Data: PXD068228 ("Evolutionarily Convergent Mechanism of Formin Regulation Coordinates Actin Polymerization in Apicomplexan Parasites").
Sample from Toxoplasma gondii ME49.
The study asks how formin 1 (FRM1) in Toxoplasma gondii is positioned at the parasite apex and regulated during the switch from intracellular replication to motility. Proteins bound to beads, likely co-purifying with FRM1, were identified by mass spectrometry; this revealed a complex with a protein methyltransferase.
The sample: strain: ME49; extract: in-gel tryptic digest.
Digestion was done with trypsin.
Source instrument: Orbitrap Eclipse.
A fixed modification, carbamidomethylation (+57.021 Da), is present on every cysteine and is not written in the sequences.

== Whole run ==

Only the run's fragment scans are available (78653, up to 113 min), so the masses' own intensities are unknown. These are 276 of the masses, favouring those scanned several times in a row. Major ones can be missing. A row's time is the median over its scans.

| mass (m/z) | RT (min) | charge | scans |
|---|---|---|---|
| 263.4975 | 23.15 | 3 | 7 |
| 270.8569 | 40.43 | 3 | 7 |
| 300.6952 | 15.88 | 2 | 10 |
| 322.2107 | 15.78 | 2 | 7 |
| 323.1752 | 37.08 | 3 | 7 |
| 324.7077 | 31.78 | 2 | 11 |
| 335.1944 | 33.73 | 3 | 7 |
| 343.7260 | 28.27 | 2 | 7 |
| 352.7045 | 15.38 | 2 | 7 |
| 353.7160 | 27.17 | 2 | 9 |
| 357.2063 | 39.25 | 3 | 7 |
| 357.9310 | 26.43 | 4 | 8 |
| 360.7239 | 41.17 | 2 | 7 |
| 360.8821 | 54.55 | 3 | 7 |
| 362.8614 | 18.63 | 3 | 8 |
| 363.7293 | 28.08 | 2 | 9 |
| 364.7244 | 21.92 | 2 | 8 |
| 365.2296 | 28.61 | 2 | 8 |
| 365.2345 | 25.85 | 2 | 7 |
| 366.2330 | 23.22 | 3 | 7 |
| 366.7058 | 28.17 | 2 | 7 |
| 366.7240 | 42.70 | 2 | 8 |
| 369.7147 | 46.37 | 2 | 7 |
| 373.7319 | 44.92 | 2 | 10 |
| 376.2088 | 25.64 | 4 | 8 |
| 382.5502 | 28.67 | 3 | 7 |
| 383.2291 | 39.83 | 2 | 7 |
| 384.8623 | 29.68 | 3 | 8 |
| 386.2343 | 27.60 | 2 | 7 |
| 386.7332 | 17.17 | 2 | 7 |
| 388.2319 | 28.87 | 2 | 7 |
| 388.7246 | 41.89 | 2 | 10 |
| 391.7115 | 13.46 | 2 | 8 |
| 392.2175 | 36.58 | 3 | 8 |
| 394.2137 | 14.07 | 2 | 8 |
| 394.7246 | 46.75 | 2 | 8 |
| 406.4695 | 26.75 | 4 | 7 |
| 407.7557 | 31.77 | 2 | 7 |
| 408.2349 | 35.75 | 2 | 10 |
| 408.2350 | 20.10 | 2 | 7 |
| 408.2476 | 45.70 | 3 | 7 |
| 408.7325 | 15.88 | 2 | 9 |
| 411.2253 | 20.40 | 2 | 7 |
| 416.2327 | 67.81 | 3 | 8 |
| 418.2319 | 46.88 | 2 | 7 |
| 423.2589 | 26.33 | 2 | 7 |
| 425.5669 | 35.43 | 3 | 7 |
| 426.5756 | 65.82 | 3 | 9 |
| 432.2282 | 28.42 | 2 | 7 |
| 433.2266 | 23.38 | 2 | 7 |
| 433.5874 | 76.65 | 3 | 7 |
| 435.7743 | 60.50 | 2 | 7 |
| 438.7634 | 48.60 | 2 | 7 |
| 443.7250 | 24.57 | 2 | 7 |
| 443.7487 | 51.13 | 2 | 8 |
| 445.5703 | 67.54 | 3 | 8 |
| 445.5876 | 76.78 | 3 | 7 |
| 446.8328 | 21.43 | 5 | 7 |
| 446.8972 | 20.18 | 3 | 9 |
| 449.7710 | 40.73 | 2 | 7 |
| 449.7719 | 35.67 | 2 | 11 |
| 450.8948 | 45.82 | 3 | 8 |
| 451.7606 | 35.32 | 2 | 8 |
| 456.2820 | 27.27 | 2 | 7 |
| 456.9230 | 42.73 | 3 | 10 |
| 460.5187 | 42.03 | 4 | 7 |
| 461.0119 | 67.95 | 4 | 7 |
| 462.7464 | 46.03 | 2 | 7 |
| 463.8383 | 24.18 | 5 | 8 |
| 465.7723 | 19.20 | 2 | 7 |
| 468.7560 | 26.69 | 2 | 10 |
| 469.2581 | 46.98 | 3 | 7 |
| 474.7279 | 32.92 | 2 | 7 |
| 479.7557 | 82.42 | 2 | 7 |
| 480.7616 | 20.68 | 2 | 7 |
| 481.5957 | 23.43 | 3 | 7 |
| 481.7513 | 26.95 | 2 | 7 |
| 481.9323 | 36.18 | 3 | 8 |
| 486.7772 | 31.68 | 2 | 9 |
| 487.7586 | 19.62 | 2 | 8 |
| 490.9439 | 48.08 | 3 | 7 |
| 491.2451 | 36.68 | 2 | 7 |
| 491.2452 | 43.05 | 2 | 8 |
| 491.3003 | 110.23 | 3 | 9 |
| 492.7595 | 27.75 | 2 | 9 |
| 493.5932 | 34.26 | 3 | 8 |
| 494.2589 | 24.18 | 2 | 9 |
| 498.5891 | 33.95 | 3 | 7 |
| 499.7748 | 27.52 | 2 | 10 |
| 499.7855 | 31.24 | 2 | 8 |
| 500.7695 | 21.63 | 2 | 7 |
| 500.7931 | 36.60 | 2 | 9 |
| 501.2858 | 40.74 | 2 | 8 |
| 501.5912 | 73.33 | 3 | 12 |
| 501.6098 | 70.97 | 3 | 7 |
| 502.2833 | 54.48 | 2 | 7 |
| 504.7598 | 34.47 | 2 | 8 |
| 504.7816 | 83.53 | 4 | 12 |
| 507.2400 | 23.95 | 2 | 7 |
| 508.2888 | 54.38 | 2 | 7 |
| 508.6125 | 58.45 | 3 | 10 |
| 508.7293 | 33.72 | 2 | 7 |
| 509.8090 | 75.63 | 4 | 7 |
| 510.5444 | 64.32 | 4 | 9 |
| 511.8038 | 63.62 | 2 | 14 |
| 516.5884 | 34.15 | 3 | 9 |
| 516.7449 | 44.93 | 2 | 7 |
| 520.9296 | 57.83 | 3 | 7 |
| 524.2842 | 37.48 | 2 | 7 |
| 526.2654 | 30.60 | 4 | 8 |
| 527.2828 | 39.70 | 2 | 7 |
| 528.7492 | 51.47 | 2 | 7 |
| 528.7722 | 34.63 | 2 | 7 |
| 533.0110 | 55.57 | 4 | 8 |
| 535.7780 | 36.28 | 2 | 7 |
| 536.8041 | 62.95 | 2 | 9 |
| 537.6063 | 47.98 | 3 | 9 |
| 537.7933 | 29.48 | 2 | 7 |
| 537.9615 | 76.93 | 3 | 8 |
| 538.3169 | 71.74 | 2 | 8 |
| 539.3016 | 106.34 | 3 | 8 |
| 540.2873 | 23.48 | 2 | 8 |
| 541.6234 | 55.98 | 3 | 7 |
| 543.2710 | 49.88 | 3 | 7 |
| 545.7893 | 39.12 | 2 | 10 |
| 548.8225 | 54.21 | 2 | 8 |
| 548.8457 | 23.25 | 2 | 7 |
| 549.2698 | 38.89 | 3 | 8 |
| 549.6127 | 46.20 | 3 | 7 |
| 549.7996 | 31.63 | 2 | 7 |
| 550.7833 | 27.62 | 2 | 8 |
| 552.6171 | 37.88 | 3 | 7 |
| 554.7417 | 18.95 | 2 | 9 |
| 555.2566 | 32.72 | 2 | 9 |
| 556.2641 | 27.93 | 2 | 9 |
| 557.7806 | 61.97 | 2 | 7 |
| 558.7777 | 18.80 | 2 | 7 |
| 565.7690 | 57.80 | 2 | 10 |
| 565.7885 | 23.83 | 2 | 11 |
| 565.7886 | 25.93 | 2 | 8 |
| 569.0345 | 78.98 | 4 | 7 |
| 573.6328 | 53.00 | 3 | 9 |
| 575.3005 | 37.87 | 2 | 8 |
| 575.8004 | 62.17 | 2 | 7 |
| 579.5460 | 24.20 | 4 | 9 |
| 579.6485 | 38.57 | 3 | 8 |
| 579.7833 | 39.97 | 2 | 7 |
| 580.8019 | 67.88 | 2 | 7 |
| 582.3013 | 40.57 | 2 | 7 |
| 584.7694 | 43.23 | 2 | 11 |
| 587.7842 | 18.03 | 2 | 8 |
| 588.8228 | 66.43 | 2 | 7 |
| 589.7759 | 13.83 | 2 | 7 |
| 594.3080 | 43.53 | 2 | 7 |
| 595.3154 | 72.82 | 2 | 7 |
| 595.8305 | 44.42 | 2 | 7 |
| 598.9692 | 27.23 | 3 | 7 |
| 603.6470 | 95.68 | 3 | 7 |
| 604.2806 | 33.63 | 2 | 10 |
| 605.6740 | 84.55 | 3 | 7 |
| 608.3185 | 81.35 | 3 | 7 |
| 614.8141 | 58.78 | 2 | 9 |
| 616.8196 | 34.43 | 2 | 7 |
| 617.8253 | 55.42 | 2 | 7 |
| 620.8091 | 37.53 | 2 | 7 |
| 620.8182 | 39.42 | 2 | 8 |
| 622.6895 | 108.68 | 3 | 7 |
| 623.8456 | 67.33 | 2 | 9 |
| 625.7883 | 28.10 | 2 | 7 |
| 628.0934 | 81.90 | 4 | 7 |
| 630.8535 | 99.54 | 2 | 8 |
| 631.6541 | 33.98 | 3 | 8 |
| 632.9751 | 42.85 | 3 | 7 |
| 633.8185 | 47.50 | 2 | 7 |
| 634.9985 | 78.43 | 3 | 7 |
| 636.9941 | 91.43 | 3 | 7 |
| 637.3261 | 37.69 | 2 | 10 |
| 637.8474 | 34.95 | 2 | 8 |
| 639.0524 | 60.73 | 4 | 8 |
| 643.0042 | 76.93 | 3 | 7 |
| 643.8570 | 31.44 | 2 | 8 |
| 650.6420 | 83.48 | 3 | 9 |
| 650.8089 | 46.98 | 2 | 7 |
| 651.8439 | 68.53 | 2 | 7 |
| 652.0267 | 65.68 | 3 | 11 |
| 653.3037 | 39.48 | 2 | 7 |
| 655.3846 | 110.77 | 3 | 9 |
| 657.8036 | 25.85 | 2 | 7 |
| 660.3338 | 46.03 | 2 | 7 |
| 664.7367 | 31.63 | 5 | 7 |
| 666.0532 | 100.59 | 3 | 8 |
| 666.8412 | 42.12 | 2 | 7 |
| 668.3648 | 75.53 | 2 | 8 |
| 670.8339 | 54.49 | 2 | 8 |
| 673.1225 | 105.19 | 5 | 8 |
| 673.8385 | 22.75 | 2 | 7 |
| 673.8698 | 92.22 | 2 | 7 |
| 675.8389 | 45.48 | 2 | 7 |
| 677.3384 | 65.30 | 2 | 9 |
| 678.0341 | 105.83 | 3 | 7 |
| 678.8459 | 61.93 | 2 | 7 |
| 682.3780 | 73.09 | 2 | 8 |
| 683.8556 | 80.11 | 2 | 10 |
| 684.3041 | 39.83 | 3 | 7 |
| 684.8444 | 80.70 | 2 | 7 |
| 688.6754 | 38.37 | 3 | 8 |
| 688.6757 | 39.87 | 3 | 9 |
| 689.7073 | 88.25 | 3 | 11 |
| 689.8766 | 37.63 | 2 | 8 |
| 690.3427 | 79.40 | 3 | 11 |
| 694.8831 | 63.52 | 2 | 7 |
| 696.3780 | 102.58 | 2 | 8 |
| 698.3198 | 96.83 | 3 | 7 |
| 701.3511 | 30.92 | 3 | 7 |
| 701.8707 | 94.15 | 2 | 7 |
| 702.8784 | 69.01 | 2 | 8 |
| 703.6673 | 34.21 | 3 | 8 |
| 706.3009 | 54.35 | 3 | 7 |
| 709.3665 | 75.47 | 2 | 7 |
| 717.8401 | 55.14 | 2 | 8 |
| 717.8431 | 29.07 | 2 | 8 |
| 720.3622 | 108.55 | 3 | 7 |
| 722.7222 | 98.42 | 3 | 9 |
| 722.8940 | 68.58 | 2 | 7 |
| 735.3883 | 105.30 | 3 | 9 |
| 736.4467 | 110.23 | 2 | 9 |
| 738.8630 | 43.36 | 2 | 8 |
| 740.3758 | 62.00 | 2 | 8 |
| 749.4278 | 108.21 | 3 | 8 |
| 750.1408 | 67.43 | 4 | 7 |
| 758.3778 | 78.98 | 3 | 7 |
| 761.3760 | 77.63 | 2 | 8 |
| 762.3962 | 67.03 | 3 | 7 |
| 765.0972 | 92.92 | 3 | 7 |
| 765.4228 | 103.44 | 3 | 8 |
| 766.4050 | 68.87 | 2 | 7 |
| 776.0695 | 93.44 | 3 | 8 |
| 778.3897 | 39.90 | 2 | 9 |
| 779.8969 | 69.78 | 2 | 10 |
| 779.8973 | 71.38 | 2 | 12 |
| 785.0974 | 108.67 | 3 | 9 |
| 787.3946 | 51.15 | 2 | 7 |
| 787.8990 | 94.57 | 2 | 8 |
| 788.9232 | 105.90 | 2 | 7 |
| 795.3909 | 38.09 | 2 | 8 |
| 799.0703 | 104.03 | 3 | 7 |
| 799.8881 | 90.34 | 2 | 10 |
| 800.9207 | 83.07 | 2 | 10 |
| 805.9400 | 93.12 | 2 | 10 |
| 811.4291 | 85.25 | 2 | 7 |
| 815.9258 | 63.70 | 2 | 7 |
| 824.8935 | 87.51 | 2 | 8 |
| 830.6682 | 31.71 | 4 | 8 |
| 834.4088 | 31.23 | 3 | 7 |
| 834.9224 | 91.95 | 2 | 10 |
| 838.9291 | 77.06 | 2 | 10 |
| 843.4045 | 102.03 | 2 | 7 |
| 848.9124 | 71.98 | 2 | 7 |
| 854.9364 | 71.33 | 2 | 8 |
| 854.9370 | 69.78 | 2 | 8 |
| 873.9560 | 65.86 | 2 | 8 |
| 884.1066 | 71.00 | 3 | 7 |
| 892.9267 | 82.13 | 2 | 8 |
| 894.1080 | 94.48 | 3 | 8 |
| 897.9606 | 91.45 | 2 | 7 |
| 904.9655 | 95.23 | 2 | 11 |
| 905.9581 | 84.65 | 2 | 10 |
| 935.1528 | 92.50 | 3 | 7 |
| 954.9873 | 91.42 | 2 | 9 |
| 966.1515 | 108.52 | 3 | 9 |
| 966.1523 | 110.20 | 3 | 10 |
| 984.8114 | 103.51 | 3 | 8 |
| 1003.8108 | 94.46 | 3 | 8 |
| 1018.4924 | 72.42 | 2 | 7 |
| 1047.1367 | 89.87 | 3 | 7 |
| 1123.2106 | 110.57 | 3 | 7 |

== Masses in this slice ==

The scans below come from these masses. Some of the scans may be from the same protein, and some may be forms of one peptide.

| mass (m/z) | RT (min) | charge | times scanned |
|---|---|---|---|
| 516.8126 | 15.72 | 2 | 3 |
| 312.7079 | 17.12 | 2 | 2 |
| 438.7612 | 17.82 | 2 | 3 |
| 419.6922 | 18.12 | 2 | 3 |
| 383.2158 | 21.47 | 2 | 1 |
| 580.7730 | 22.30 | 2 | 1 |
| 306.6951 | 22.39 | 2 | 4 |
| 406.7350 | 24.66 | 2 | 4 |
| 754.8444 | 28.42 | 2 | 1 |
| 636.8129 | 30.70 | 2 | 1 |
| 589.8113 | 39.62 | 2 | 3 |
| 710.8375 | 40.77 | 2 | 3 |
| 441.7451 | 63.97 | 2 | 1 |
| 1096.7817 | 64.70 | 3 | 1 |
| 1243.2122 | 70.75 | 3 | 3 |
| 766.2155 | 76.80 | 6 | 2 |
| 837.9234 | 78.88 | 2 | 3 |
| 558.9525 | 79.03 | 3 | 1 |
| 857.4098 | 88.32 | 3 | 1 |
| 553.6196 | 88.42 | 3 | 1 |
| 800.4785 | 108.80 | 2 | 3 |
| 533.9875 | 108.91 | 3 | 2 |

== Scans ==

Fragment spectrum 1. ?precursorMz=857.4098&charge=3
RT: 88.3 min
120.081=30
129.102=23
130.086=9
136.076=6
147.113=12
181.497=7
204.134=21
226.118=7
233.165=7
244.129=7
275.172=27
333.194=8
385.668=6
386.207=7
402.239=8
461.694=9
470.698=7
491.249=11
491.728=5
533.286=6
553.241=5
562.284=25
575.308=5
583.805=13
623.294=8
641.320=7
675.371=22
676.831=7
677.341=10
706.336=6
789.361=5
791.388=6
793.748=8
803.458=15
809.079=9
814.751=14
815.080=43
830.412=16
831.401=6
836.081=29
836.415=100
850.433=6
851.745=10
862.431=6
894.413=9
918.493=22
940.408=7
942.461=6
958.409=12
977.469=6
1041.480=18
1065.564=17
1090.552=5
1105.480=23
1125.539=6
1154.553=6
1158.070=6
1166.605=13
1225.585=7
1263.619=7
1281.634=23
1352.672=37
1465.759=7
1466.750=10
Fragment assignments:
ion	m/z
y3	275.172
y6	562.284
y1-H2O	129.102
y2	204.134
y1	147.113
y5	491.249
precursor-NH3^3	851.745
y1-NH3	130.086
y8	791.388
Putative peptide: DNLPSSHQGKTKPEMEQTAESAGK
Confidence: fairly high
Protein: Cap-specific mRNA (nucleoside-2'-O-)-methyltransferase 1 (TGRH88_055980, A0A7J6JZV7)

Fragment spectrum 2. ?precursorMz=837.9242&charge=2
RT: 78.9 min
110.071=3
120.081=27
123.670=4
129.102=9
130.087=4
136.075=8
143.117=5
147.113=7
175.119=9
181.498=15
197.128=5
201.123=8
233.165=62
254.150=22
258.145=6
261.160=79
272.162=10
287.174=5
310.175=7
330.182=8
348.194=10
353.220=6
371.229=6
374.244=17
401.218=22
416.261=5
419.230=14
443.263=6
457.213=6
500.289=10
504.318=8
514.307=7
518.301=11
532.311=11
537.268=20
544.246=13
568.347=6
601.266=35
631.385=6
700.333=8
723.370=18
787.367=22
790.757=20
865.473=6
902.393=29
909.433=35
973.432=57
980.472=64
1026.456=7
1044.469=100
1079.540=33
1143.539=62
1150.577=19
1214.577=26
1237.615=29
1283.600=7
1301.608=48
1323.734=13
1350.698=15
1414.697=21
Fragment assignments:
ion	m/z
y10	1044.469
b2	261.160
y10-CH4SO	980.472
a2	233.165
y11	1143.539
y9	973.432
y13	1301.608
y9-CH4SO	909.433
y5	601.266
y11-CH4SO	1079.540
y8	902.393
y13-CH4SO	1237.615
imm. F	120.081
y12	1214.577
y7	787.367
int LSA-H2O	254.150
y14	1414.697
y5-CH4SO	537.268
y12-CH4SO	1150.577
y7-CH4SO	723.370
b3	374.244
y14-CH4SO	1350.698
int FLSA	419.230
y4	544.246
b5	532.311
int LSA	272.162
int FLS	348.194
y1-H2O	129.102
a5	504.318
imm. Y	136.075
y6	700.333
int LS	201.123
int FLS-H2O	330.182
b5-H2O	514.307
y1	147.113
y13-H2O	1283.600
y2	310.175
y10-H2O	1026.456
b6	631.385
y3	457.213
int LSAV	371.229
b4-H2O	443.263
int SAV	258.145
y1-NH3	130.087
Putative peptide: LFLSAVAADSVGSM(+15.99)YK
Confidence: high
Protein: Carrier superfamily protein (TGME49_208560, S8FC35)

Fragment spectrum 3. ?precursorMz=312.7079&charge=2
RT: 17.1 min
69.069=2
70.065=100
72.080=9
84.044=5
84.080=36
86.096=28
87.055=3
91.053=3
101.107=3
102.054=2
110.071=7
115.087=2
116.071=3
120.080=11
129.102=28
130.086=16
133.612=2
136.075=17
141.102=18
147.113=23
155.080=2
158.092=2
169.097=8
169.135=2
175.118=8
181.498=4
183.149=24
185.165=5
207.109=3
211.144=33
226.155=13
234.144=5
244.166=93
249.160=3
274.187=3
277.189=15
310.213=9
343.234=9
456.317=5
Fragment assignments: none made
Putative peptide: unidentified

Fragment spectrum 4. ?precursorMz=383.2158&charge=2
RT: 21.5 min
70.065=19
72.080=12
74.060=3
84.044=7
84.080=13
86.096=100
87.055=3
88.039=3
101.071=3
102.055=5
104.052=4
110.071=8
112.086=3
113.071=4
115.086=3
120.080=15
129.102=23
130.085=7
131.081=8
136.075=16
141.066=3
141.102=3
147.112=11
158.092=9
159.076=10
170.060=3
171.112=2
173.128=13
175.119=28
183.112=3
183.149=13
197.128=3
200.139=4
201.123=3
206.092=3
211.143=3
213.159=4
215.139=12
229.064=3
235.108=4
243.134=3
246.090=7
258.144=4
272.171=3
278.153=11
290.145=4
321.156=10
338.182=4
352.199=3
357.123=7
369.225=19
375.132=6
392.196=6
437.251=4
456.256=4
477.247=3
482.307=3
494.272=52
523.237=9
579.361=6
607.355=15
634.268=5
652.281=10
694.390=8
Fragment assignments:
ion	m/z
imm. L/I	86.096
y4	494.272
y1	175.119
imm. Y	136.075
y5	607.355
int SI-CO	173.128
imm. V	72.080
y2-NH3	321.156
b2	159.076
y1-NH3	158.092
a2	131.081
y6	694.390
y2	338.182
y3	437.251
int SIG	258.144
b2-H2O	141.066
y4-NH3	477.247
int SI	201.123
imm. R-NH3	112.086
int SI-H2O	183.112
int IG	171.112
Putative peptide: ASIGVYR
Confidence: high
Protein: Uncharacterized protein (TGME49_253140, S8F7L6)

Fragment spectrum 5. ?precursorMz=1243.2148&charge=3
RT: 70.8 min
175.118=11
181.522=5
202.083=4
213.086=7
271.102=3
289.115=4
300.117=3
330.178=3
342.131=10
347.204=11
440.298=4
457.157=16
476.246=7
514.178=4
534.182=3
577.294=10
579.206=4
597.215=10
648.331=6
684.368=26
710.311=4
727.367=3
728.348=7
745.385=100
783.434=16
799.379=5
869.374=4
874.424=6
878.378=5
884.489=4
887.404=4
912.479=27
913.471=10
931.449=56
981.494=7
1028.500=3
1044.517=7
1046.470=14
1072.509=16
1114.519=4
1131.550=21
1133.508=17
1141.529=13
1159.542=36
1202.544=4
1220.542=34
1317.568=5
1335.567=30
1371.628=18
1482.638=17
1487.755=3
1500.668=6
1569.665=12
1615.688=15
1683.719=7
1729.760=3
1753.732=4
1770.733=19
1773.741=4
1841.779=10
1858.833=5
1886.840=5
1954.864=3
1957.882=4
Fragment assignments:
ion	m/z
y7	745.385
y9	931.449
b10	1159.542
y12	1220.542
y13	1335.567
b8	912.479
b6	684.368
a10	1131.550
y17	1770.733
b12	1371.628
y11	1133.508
y14	1482.638
b7	783.434
int PDED	457.157
b9	1072.509
b14	1615.688
y10	1046.470
b10-H2O	1141.529
y15	1569.665
y1	175.118
y3	347.204
y5	577.294
int PDE	342.131
y18	1841.779
int PD	213.086
a9	1044.517
y4	476.246
y16	1683.719
y8	874.424
y6	648.331
b13	1500.668
b16-H2O^2	878.378
b17	1886.840
a8	884.489
int SNS	289.115
b18	1957.882
int SN	202.083
b4	440.298
int PDEDG	514.178
int SNS-H2O	271.102
y7-H2O	727.367
y19	1954.864
y3-NH3	330.178
int SPD	300.117
Putative peptide: LGLREDVECSPDEDGTLASNSFDSSDGEPATETAR
Confidence: high
Protein: Carrier superfamily protein (TGME49_208560, S8FC35)

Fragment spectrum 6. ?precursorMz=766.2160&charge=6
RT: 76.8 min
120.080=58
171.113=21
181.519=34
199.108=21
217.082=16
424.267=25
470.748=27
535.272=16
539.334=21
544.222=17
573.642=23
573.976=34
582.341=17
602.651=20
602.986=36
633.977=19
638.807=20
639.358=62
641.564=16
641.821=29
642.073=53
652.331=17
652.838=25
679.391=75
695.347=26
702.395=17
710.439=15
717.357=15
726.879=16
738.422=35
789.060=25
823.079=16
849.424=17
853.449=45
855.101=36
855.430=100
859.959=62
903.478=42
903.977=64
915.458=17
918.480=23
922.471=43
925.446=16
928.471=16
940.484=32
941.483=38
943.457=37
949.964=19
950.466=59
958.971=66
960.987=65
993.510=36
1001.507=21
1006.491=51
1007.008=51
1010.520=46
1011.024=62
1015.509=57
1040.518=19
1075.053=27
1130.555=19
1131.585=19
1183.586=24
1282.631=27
Fragment assignments:
ion	m/z
b16^2	960.987
imm. F	120.080
y9	1015.509
b22-H2O^2	1282.631
b8-H2O	915.458
Putative peptide: VYEMTLPVFDPRKCSPQVHEPAVEFCVLFTPGLPDM(+15.99)LEK
Confidence: low
Protein: Uncharacterized protein (TGME49_242740, A0A125YMT9), if the peptide is right

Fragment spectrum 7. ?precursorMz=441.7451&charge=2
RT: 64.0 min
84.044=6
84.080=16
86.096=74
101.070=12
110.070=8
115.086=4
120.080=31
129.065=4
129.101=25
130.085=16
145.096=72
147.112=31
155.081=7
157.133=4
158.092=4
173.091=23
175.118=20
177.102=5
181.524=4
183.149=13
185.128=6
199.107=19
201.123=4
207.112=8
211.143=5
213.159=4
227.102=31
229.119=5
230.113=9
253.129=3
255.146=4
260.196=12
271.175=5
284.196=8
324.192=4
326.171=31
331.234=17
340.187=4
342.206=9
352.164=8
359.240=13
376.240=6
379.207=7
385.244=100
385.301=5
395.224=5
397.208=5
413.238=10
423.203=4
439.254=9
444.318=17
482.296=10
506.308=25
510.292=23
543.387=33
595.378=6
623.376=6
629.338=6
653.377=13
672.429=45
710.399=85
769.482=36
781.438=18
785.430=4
Fragment assignments:
ion	m/z
y6	710.399
imm. L/I	86.096
a2	145.096
imm. F	120.080
y4	506.308
b2	173.091
y1	175.118
y7	781.438
y3	359.240
y5	653.377
b3	230.113
int GFF	352.164
b2-H2O	155.081
y2-NH3	271.175
y1-NH3	158.092
int AGFF	423.203
Putative peptide: TAGFFALR
Confidence: high
Protein: Uncharacterized protein (TGME49_253140, S8F7L6)

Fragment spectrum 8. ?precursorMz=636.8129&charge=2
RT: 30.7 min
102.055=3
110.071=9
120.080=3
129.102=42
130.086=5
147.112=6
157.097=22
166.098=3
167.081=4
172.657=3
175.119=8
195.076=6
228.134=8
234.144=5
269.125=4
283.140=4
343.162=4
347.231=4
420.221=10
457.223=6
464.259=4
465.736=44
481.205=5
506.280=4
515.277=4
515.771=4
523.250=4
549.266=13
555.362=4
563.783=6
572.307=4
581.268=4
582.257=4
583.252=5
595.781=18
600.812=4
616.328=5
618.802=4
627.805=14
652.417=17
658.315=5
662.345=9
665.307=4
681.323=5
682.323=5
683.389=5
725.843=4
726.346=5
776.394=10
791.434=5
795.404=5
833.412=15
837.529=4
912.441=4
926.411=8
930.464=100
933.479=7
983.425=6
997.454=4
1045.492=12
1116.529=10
Fragment assignments:
ion	m/z
y9	930.464
y9^2	465.736
a2	129.102
b2	157.097
y8	833.412
precursor-H2O^2	627.805
y5	549.266
y10	1045.492
y7	776.394
y4	420.221
y11	1116.529
y6	662.345
y1	175.119
b3	228.134
y9-NH3^2	457.223
b4	343.162
y10^2	523.250
int PGN	269.125
imm. E	102.055
Putative peptide: GVADPGNLEASSR
Confidence: high
Protein: Uncharacterized protein (TGME49_253140, S8F7L6)

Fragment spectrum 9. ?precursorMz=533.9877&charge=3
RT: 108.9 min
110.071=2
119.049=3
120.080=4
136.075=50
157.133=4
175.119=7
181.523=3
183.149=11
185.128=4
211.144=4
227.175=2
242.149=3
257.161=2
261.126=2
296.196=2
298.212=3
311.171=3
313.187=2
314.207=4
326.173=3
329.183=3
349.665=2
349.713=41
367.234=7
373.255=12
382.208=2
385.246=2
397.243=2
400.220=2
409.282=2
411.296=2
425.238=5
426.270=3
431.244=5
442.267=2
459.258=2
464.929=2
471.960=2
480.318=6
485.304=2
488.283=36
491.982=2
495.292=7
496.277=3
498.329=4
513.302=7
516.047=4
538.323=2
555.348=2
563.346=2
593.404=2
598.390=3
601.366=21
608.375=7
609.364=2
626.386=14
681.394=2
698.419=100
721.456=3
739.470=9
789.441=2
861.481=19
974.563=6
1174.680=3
Fragment assignments:
ion	m/z
y6	698.419
imm. Y	136.075
y6^2	349.713
y4	488.283
y5	601.366
y7	861.481
b6	626.386
y3	373.255
int PI-CO	183.149
b7	739.470
b5-H2O	495.292
b6-H2O	608.375
y1	175.119
b5	513.302
y8	974.563
y7^2	431.244
int PIDV	425.238
b2	185.128
int PI	211.144
a2	157.133
int SLL	314.207
int IQS-H2O	311.171
a6	598.390
int PID	326.173
b3	298.212
b4	426.270
y10	1174.680
b5-NH3	496.277
b7-H2O	721.456
int IQS	329.183
int IQ	242.149
int SLL-H2O	296.196
int IQSL	442.267
y2-NH3	257.161
int AIQ	313.187
a5	485.304
b6-NH3	609.364
int LL	227.175
int AIQS	400.220
y6-NH3	681.394
Putative peptide: LAIQSLLYPIDVVR
Confidence: high
Protein: Carrier superfamily protein (TGME49_208560, S8FC35)

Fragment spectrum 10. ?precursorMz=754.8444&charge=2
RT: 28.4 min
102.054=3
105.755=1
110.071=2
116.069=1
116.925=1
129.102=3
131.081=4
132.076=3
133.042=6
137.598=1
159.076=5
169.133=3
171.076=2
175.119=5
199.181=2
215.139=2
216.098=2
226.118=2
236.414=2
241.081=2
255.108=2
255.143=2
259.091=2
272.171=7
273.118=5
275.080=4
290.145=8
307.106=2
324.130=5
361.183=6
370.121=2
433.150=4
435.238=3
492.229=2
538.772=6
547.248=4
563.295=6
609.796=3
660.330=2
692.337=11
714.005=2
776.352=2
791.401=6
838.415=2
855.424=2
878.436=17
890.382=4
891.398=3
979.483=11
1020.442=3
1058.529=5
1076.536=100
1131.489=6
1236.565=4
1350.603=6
Fragment assignments:
ion	m/z
y9	1076.536
y7	878.436
y8	979.483
y5	692.337
y2	272.171
y6	791.401
y4	563.295
y12	1350.603
imm. C(cam)	133.042
y9^2	538.772
y1	175.119
b2	159.076
b4	273.118
y9-H2O	1058.529
y10	1236.565
b5	433.150
a2	131.081
int GGC	275.080
y3	435.238
imm. E	102.054
b3	216.098
b4-H2O	255.108
y2-NH3	255.143
Putative peptide: SAGGCPTSVEQYPR
Confidence: high
Protein: Uncharacterized protein (TGME49_253140, S8F7L6)
Probably mixed in: HLKTEDEEEEEDDLADGER, charge 3, m/z 753.66; its peaks: y3 361.183, y5 547.248, y6 660.330, y8 890.382

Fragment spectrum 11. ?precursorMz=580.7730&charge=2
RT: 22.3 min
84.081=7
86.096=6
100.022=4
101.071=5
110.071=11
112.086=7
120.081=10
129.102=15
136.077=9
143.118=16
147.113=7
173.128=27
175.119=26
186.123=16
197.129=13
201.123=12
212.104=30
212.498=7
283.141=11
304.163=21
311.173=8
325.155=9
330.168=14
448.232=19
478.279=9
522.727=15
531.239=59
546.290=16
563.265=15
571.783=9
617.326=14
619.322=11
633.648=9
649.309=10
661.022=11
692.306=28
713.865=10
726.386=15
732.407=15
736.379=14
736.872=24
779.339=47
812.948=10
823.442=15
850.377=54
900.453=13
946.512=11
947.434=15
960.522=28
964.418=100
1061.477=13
Fragment assignments:
ion	m/z
y8	964.418
y9^2	531.239
y7	850.377
y6	779.339
int PN	212.104
y5	692.306
y1	175.119
y3	448.232
y4	563.265
y9-NH3^2	522.727
b2	197.129
y9	1061.477
int PNA	283.141
b3	311.173
imm. R-NH3	112.086
imm. L/I	86.096
Putative peptide: VPNASEDICR
Confidence: high
Protein: Uncharacterized protein (TGME49_253140, S8F7L6)

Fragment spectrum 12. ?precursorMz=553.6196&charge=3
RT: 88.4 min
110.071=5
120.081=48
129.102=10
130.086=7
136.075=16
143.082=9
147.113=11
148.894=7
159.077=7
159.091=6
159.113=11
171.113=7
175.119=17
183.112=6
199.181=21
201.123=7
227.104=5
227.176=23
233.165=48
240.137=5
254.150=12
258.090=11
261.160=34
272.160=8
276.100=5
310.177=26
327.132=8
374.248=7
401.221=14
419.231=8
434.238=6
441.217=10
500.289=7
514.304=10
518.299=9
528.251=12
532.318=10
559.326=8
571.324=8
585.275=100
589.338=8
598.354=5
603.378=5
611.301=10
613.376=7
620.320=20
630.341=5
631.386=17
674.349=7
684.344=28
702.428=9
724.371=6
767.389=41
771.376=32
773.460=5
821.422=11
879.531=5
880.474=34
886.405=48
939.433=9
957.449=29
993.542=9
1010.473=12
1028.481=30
Relative to scan 2, this peptide measures about 16.00 Da lighter. Shared peaks include that scan's b2, b3, b5, b6, y1 and y2. Shifted by that mass: scan 2's y3 to 441.217, y4 to 528.251, y5 to 585.275, y6 to 684.344, y7 to 771.376.
Fragment assignments:
ion	m/z
y5	585.275
y8	886.405
a2	233.165
imm. F	120.081
b2	261.160
y7	771.376
y10	1028.481
y9	957.449
y6	684.344
y2	310.177
b6	631.386
imm. Y	136.075
y4	528.251
int LSA-H2O	254.150
y10-H2O	1010.473
y1	147.113
y1-H2O	129.102
y3	441.217
b5-H2O	514.304
b5	532.318
y9-H2O	939.433
b7	702.428
int AA	143.082
int FLSA	419.231
int LSA	272.160
int LS	201.123
b6-H2O	613.376
y1-NH3	130.086
int SA	159.077
b3	374.248
int AV	171.113
int LS-H2O	183.112
b8	773.460
Putative peptide: LFLSAVAADSVGSMYK
Confidence: high
Protein: Carrier superfamily protein (TGME49_208560, S8FC35)

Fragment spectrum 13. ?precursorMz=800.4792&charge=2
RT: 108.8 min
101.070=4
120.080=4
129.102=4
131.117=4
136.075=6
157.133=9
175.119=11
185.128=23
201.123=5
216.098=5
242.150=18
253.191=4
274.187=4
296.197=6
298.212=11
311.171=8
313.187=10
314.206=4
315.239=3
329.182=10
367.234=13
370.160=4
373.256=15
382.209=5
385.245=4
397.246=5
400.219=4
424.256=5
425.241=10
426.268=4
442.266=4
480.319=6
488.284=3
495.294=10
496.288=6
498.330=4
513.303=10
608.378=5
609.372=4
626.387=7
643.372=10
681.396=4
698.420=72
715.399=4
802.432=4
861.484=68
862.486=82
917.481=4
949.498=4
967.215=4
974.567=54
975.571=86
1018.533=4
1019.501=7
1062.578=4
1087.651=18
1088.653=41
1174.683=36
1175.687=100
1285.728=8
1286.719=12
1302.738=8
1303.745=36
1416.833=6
The same neutral mass as scan 9, at another charge and at about the same time. Recurring here: that scan's b6, y1, y3, y4, y6, y7, y8 and y10.
Fragment assignments:
ion	m/z
y6	698.420
y7	861.484
y8	974.567
y10	1174.683
b2	185.128
int IQ	242.150
y9	1087.651
y3	373.256
y1	175.119
b3	298.212
int AIQ	313.187
int PIDV	425.241
int IQS	329.182
b5-H2O	495.294
b5	513.303
a2	157.133
y11	1302.738
int IQS-H2O	311.171
b6	626.387
int SLL-H2O	296.197
imm. Y	136.075
int SL	201.123
int QS	216.098
b6-H2O	608.378
int SLL	314.206
y2	274.187
int IQSL	442.266
imm. Q	101.070
int AIQS	400.219
b4	426.268
y6-NH3	681.396
y4	488.284
Putative peptide: LAIQSLLYPIDVVR
Confidence: high
Protein: Carrier superfamily protein (TGME49_208560, S8FC35)

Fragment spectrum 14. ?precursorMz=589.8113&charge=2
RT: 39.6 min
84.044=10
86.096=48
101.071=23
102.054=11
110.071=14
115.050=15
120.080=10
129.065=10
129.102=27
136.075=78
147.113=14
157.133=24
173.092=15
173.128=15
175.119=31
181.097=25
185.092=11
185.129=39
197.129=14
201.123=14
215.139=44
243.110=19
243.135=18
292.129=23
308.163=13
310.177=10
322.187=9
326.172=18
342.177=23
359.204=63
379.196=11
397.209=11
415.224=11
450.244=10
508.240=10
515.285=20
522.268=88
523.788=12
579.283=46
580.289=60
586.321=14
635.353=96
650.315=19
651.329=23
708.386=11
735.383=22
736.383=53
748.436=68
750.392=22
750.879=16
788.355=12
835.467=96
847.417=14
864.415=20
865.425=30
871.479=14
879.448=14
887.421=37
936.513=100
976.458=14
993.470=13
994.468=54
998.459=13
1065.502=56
Fragment assignments:
ion	m/z
y8	936.513
y7	835.467
y5	635.353
y4	522.268
imm. Y	136.075
y6	748.436
y3	359.204
imm. L/I	86.096
y1	175.119
imm. Q	101.071
y3-NH3	342.177
b3	243.110
int SL-CO	173.128
b2	115.050
int SL	201.123
y9-H2O^2	523.788
int PS	185.092
imm. Q-NH3	84.044
Putative peptide: GGQTSLLYPSR
Confidence: high
Protein: Uncharacterized protein (TGME49_253140, S8F7L6)

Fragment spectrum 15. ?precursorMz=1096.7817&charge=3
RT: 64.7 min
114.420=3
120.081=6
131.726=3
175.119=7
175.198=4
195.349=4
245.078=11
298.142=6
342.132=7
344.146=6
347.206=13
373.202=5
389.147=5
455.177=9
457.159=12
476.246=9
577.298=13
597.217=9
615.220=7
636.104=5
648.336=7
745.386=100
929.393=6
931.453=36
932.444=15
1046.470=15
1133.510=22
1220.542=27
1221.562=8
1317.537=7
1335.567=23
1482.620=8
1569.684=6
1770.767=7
Against scan 5, the neutral mass is about 439.30 Da lighter. Recurring here: that scan's y9, y10, y11, y12, y13, y14, y15 and y17.
Fragment assignments:
ion	m/z
y7	745.386
y9	931.453
y12	1220.542
y13	1335.567
y11	1133.510
y10	1046.470
y3	347.206
y5	577.298
int PDED	457.159
b2	245.078
y4	476.246
b4-H2O	455.177
y14	1482.620
y6	648.336
int PDE	342.132
y1	175.119
y17	1770.767
b3	344.146
imm. F	120.081
y15	1569.684
int EPA	298.142
int VEC	389.147
y7^2	373.202
Putative peptide: EDVECSPDEDGTLASNSFDSSDGEPATETAR
Confidence: high
Protein: Carrier superfamily protein (TGME49_208560, S8FC35)

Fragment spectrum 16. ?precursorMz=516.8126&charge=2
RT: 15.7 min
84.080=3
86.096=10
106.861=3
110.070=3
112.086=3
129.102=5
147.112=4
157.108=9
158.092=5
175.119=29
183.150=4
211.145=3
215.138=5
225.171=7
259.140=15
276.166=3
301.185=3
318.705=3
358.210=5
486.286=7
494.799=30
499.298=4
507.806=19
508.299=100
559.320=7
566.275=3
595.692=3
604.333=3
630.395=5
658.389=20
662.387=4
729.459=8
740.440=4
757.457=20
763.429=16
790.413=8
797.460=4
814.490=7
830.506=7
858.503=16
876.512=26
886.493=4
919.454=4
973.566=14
Fragment assignments:
ion	m/z
precursor-NH3^2	508.299
y1	175.119
y8	876.512
b7	757.457
b6	658.389
precursor-H2O^2	507.806
y7	763.429
b8	858.503
y2-NH3	259.140
imm. L/I	86.096
y1-H2O	157.108
a7	729.459
a8	830.506
b5	559.320
y1-NH3	158.092
a6	630.395
int LT	215.138
y3-NH3	358.210
y6	662.387
y2	276.166
imm. R-NH3	112.086
Putative peptide: RLTSTVVTR
Confidence: high
Protein: Carrier superfamily protein (TGME49_208560, S8FC35)

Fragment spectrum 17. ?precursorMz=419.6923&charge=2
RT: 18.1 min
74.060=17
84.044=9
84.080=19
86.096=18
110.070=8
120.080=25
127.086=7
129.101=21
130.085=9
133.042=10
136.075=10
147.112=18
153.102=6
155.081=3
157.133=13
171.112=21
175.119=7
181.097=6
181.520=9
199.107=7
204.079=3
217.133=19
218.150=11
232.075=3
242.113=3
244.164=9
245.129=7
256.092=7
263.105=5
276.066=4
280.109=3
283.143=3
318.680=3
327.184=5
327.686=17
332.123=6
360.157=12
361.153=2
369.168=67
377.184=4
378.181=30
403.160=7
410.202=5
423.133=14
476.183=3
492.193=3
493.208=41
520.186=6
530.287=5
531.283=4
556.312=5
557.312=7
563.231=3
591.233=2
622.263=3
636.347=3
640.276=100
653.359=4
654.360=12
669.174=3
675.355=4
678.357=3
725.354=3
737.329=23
Fragment assignments:
ion	m/z
y5	640.276
y6^2	369.168
y4	493.208
y3	378.181
imm. F	120.080
y6	737.329
a2	171.112
y1-H2O	129.101
int PF-CO	217.133
imm. K-NH3	84.080
y1	147.112
a1	74.060
int FDC	423.133
int PFD	360.157
y2	218.150
imm. C(cam)	133.042
y1-NH3	130.085
int PF	245.129
b2	199.107
b2-H2O	181.097
int PFDC	520.186
int DC	276.066
y4-NH3	476.183
int CA-CO	204.079
int CA	232.075
y5-H2O	622.263
y3-NH3	361.153
Putative peptide: TPFDCAK
Confidence: high
Protein: Carrier superfamily protein (TGME49_208560, S8FC35)

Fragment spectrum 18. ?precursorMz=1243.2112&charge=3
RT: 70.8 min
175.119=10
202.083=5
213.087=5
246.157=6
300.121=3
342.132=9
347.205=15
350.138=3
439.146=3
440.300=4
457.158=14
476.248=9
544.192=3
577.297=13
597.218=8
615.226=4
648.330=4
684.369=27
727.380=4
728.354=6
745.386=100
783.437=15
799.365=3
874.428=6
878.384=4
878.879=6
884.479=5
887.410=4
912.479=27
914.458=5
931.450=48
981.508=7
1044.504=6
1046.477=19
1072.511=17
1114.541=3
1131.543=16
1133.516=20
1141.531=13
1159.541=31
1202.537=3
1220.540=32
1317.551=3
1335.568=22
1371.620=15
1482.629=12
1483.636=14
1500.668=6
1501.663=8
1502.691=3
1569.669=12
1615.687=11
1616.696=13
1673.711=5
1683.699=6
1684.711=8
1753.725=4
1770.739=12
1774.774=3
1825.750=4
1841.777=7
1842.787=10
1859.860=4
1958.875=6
Same precursor as scan 5 and at about the same time. Shared peaks include that scan's y11, y12, y13, y14, y15, y16, y17 and y18.
Fragment assignments:
ion	m/z
y7	745.386
y9	931.450
y12	1220.540
b10	1159.541
b8	912.479
b6	684.369
y13	1335.568
y11	1133.516
y10	1046.477
b9	1072.511
a10	1131.543
y3	347.205
b7	783.437
b12	1371.620
int PDED	457.158
b13-NH3	1483.636
y5	577.297
b10-H2O	1141.531
b14 isotope	1616.696
y14	1482.629
y15	1569.669
y17	1770.739
b14	1615.687
y18 isotope	1842.787
y1	175.119
int PDE	342.132
y4	476.248
b13 isotope	1501.663
y16 isotope	1684.711
y18	1841.777
b16-NH3^2	878.879
b13	1500.668
y7-NH3	728.354
y8	874.428
y2	246.157
y16	1683.699
int SN	202.083
int PD	213.087
b16-H2O^2	878.384
y6	648.330
b4	440.300
y7-H2O	727.380
y17-NH3	1753.725
int PDEDGT	615.226
y12-H2O	1202.537
int SFD	350.138
y13-H2O	1317.551
int SPD	300.121
Putative peptide: LGLREDVECSPDEDGTLASNSFDSSDGEPATETAR
Confidence: high
Protein: Carrier superfamily protein (TGME49_208560, S8FC35)

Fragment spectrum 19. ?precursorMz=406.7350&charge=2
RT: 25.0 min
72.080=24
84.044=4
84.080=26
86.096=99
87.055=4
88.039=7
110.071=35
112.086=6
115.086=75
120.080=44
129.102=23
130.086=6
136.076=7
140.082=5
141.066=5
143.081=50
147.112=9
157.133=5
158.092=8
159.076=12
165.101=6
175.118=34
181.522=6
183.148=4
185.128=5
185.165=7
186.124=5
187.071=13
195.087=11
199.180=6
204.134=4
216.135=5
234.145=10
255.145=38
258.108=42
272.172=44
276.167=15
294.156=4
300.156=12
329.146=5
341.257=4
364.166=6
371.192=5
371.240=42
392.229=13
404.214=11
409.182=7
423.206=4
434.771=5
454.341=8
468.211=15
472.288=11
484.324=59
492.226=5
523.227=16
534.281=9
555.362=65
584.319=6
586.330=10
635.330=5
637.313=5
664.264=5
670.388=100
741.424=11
Fragment assignments:
ion	m/z
y6	670.388
imm. L/I	86.096
a2	115.086
y5	555.362
y4	484.324
b2	143.081
y2	272.172
y3	371.240
b3	258.108
y2-NH3	255.145
y1	175.118
imm. V	72.080
int AD	187.071
int DAL	300.156
int AD-CO	159.076
y7	741.424
y1-NH3	158.092
imm. D	88.039
imm. R-NH3	112.086
int AL	185.128
int ADAL	371.192
int AL-CO	157.133
b4	329.146
Putative peptide: AADALVPR
Confidence: high
Protein: Carrier superfamily protein (TGME49_208560, S8FC35)

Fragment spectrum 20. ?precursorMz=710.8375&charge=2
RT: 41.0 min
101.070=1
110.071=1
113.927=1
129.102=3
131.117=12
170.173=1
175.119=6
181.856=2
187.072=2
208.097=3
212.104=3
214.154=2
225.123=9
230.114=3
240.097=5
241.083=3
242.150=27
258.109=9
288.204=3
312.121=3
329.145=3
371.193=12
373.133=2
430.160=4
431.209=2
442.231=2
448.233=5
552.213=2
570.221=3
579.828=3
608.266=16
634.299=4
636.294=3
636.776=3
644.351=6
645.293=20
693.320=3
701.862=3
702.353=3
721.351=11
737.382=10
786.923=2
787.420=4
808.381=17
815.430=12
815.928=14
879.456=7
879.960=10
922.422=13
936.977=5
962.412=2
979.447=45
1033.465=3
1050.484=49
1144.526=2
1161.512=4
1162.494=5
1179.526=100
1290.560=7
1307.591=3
Fragment assignments:
ion	m/z
y10	1179.526
y9	1050.484
y8	979.447
b2	242.150
y11-H2O^2	645.293
y6	808.381
y4	608.266
y7	922.422
b3	371.193
y5	721.351
b2-NH3	225.123
int QE	258.109
y11-NH3	1290.560
y1	175.119
int QE-H2O	240.097
y10-NH3	1162.494
y3	448.233
y10-H2O	1161.512
y9-NH3	1033.465
y11	1307.591
int QEA	329.145
y2	288.204
int QE-CO	230.114
a2	214.154
y8-NH3	962.412
y3-NH3	431.209
b4	442.231
imm. Q	101.070
Putative peptide: IQEAGNSLCCLR
Confidence: high
Protein: Carrier superfamily protein (TGME49_208560, S8FC35)

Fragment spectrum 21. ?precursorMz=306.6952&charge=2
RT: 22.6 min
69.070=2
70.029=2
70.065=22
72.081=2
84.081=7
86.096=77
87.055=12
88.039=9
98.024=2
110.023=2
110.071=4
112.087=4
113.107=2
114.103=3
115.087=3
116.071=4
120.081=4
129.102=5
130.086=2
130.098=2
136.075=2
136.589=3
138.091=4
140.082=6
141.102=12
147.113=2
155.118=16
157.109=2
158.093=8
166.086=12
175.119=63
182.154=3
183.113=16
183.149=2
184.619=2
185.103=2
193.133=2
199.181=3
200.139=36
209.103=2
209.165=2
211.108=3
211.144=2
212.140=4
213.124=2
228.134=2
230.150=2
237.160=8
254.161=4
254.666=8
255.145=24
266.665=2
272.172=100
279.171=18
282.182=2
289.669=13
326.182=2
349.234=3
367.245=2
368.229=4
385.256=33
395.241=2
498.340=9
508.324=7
Fragment assignments: none made
Putative peptide: unknown

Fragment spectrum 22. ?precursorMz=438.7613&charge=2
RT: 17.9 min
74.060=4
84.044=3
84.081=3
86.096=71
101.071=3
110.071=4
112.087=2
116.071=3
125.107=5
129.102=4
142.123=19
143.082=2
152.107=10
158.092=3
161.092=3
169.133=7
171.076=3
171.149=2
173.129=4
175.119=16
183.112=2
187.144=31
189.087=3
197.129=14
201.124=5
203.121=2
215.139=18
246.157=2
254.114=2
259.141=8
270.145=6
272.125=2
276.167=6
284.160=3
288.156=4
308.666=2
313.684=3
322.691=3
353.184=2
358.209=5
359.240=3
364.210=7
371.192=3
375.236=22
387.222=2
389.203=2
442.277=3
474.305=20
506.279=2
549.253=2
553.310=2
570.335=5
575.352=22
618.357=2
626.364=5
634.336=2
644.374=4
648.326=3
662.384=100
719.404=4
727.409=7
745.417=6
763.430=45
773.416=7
Compared with scan 16, the neutral mass is about 156.10 Da lighter. Recurring here: scan 16's y1, y2, y6 and y7.
Fragment assignments:
ion	m/z
y6	662.384
imm. L/I	86.096
y7	763.430
a2	187.144
y5	575.352
y3	375.236
y4	474.305
b2	215.139
y1	175.119
b2-H2O	197.129
y2-NH3	259.141
y2	276.167
y7-H2O	745.417
int STV-H2O	270.145
y3-NH3	358.209
int TV	201.124
int STV	288.156
y6-H2O	644.374
imm. T	74.060
int TV-CO	173.129
int TS	189.087
int TS-H2O	171.076
y1-NH3	158.092
b3-H2O	284.160
int TS-CO	161.092
y6-H2O^2	322.691
int TV-H2O	183.112
int STVV	387.222
imm. R-NH3	112.087
int TSTV	389.203
Putative peptide: LTSTVVTR
Confidence: high
Protein: Carrier superfamily protein (TGME49_208560, S8FC35)

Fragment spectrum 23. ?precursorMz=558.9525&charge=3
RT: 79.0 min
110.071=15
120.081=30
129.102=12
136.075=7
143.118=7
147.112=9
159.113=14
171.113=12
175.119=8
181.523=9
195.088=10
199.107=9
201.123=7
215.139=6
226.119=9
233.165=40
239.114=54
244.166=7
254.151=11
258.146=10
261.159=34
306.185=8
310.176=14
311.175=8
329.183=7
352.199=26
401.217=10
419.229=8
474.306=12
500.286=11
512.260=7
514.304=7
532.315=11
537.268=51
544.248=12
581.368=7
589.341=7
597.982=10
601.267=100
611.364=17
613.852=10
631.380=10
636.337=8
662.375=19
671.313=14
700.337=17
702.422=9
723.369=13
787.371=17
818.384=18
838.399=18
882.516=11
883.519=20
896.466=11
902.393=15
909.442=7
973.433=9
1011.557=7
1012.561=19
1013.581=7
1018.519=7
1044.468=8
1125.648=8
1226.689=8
The same neutral mass as scan 2, in a different charge state and at about the same time. Recurring here: scan 2's y2, y4, y5, y6, y7, y8, y9 and y10.
Fragment assignments:
ion	m/z
y5	601.267
y5-CH4SO	537.268
a2	233.165
b2	261.159
imm. F	120.081
y8-CH4SO	838.399
y6	700.337
y7	787.371
y8	902.393
y2	310.176
y7-CH4SO	723.369
y4	544.248
y1-H2O	129.102
b5	532.315
b6	631.380
int SAV	258.146
y9	973.433
b7	702.422
y1	147.112
int FLSA	419.229
y6-CH4SO	636.337
y10	1044.468
imm. Y	136.075
int SAVA	329.183
b5-H2O	514.304
Putative peptide: LFLSAVAADSVGSM(+15.99)YK
Confidence: high
Protein: Carrier superfamily protein (TGME49_208560, S8FC35)

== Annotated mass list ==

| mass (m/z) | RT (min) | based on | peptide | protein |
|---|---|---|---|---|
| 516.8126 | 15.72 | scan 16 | RLTSTVVTR | Carrier superfamily protein (S8FC35) |
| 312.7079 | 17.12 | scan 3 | no label | - |
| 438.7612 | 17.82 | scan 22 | LTSTVVTR | Carrier superfamily protein (S8FC35) |
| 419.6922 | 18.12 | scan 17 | TPFDCAK | Carrier superfamily protein (S8FC35) |
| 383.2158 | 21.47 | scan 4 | ASIGVYR | Uncharacterized protein (S8F7L6) |
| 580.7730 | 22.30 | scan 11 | VPNASEDICR | Uncharacterized protein (S8F7L6) |
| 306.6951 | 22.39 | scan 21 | no label | - |
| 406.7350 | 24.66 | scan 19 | AADALVPR | Carrier superfamily protein (S8FC35) |
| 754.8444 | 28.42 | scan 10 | SAGGCPTSVEQYPR | Uncharacterized protein (S8F7L6) |
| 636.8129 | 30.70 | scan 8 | GVADPGNLEASSR | Uncharacterized protein (S8F7L6) |
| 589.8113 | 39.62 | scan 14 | GGQTSLLYPSR | Uncharacterized protein (S8F7L6) |
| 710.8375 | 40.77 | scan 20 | IQEAGNSLCCLR | Carrier superfamily protein (S8FC35) |
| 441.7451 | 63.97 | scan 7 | TAGFFALR | Uncharacterized protein (S8F7L6) |
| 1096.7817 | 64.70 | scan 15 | EDVECSPDEDGTLASNSFDSSDGEPATETAR | Carrier superfamily protein (S8FC35) |
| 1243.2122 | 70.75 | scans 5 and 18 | LGLREDVECSPDEDGTLASNSFDSSDGEPATETAR | Carrier superfamily protein (S8FC35) |
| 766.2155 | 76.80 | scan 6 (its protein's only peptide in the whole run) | VYEMTLPVFDPRKCSPQVHEPAVEFCVLFTPGLPDM(+15.99)LEK (only a guess) | Uncharacterized protein (A0A125YMT9), if the peptide is right (rests on one peptide) |
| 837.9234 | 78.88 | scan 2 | LFLSAVAADSVGSM(+15.99)YK | Carrier superfamily protein (S8FC35) |
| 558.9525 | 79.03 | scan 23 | LFLSAVAADSVGSM(+15.99)YK | Carrier superfamily protein (S8FC35) |
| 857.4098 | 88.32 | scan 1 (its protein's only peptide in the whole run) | DNLPSSHQGKTKPEMEQTAESAGK | Cap-specific mRNA (nucleoside-2'-O-)-methyltransferase 1 (A0A7J6JZV7) (rests on one peptide) |
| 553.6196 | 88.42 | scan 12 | LFLSAVAADSVGSMYK | Carrier superfamily protein (S8FC35) |
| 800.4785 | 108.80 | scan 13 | LAIQSLLYPIDVVR | Carrier superfamily protein (S8FC35) |
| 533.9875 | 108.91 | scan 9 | LAIQSLLYPIDVVR | Carrier superfamily protein (S8FC35) |

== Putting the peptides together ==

- Scans 2, 5, 9, 12, 13, 15, 16, 17, 18, 19, 20, 22 and 23: 9 peptides of Carrier superfamily protein (TGME49_208560, S8FC35). These scans cover residues 198-232, 250-261, 271-278, 284-306 and 366-388 of its 670 residues.
- Scans 4, 7, 8, 10, 11 and 14: 6 peptides of Uncharacterized protein (TGME49_253140, S8F7L6). These scans cover residues 337-349, 840-850, 931-940, 1085-1091, 1141-1154 and 1218-1225 of its 1519 residues.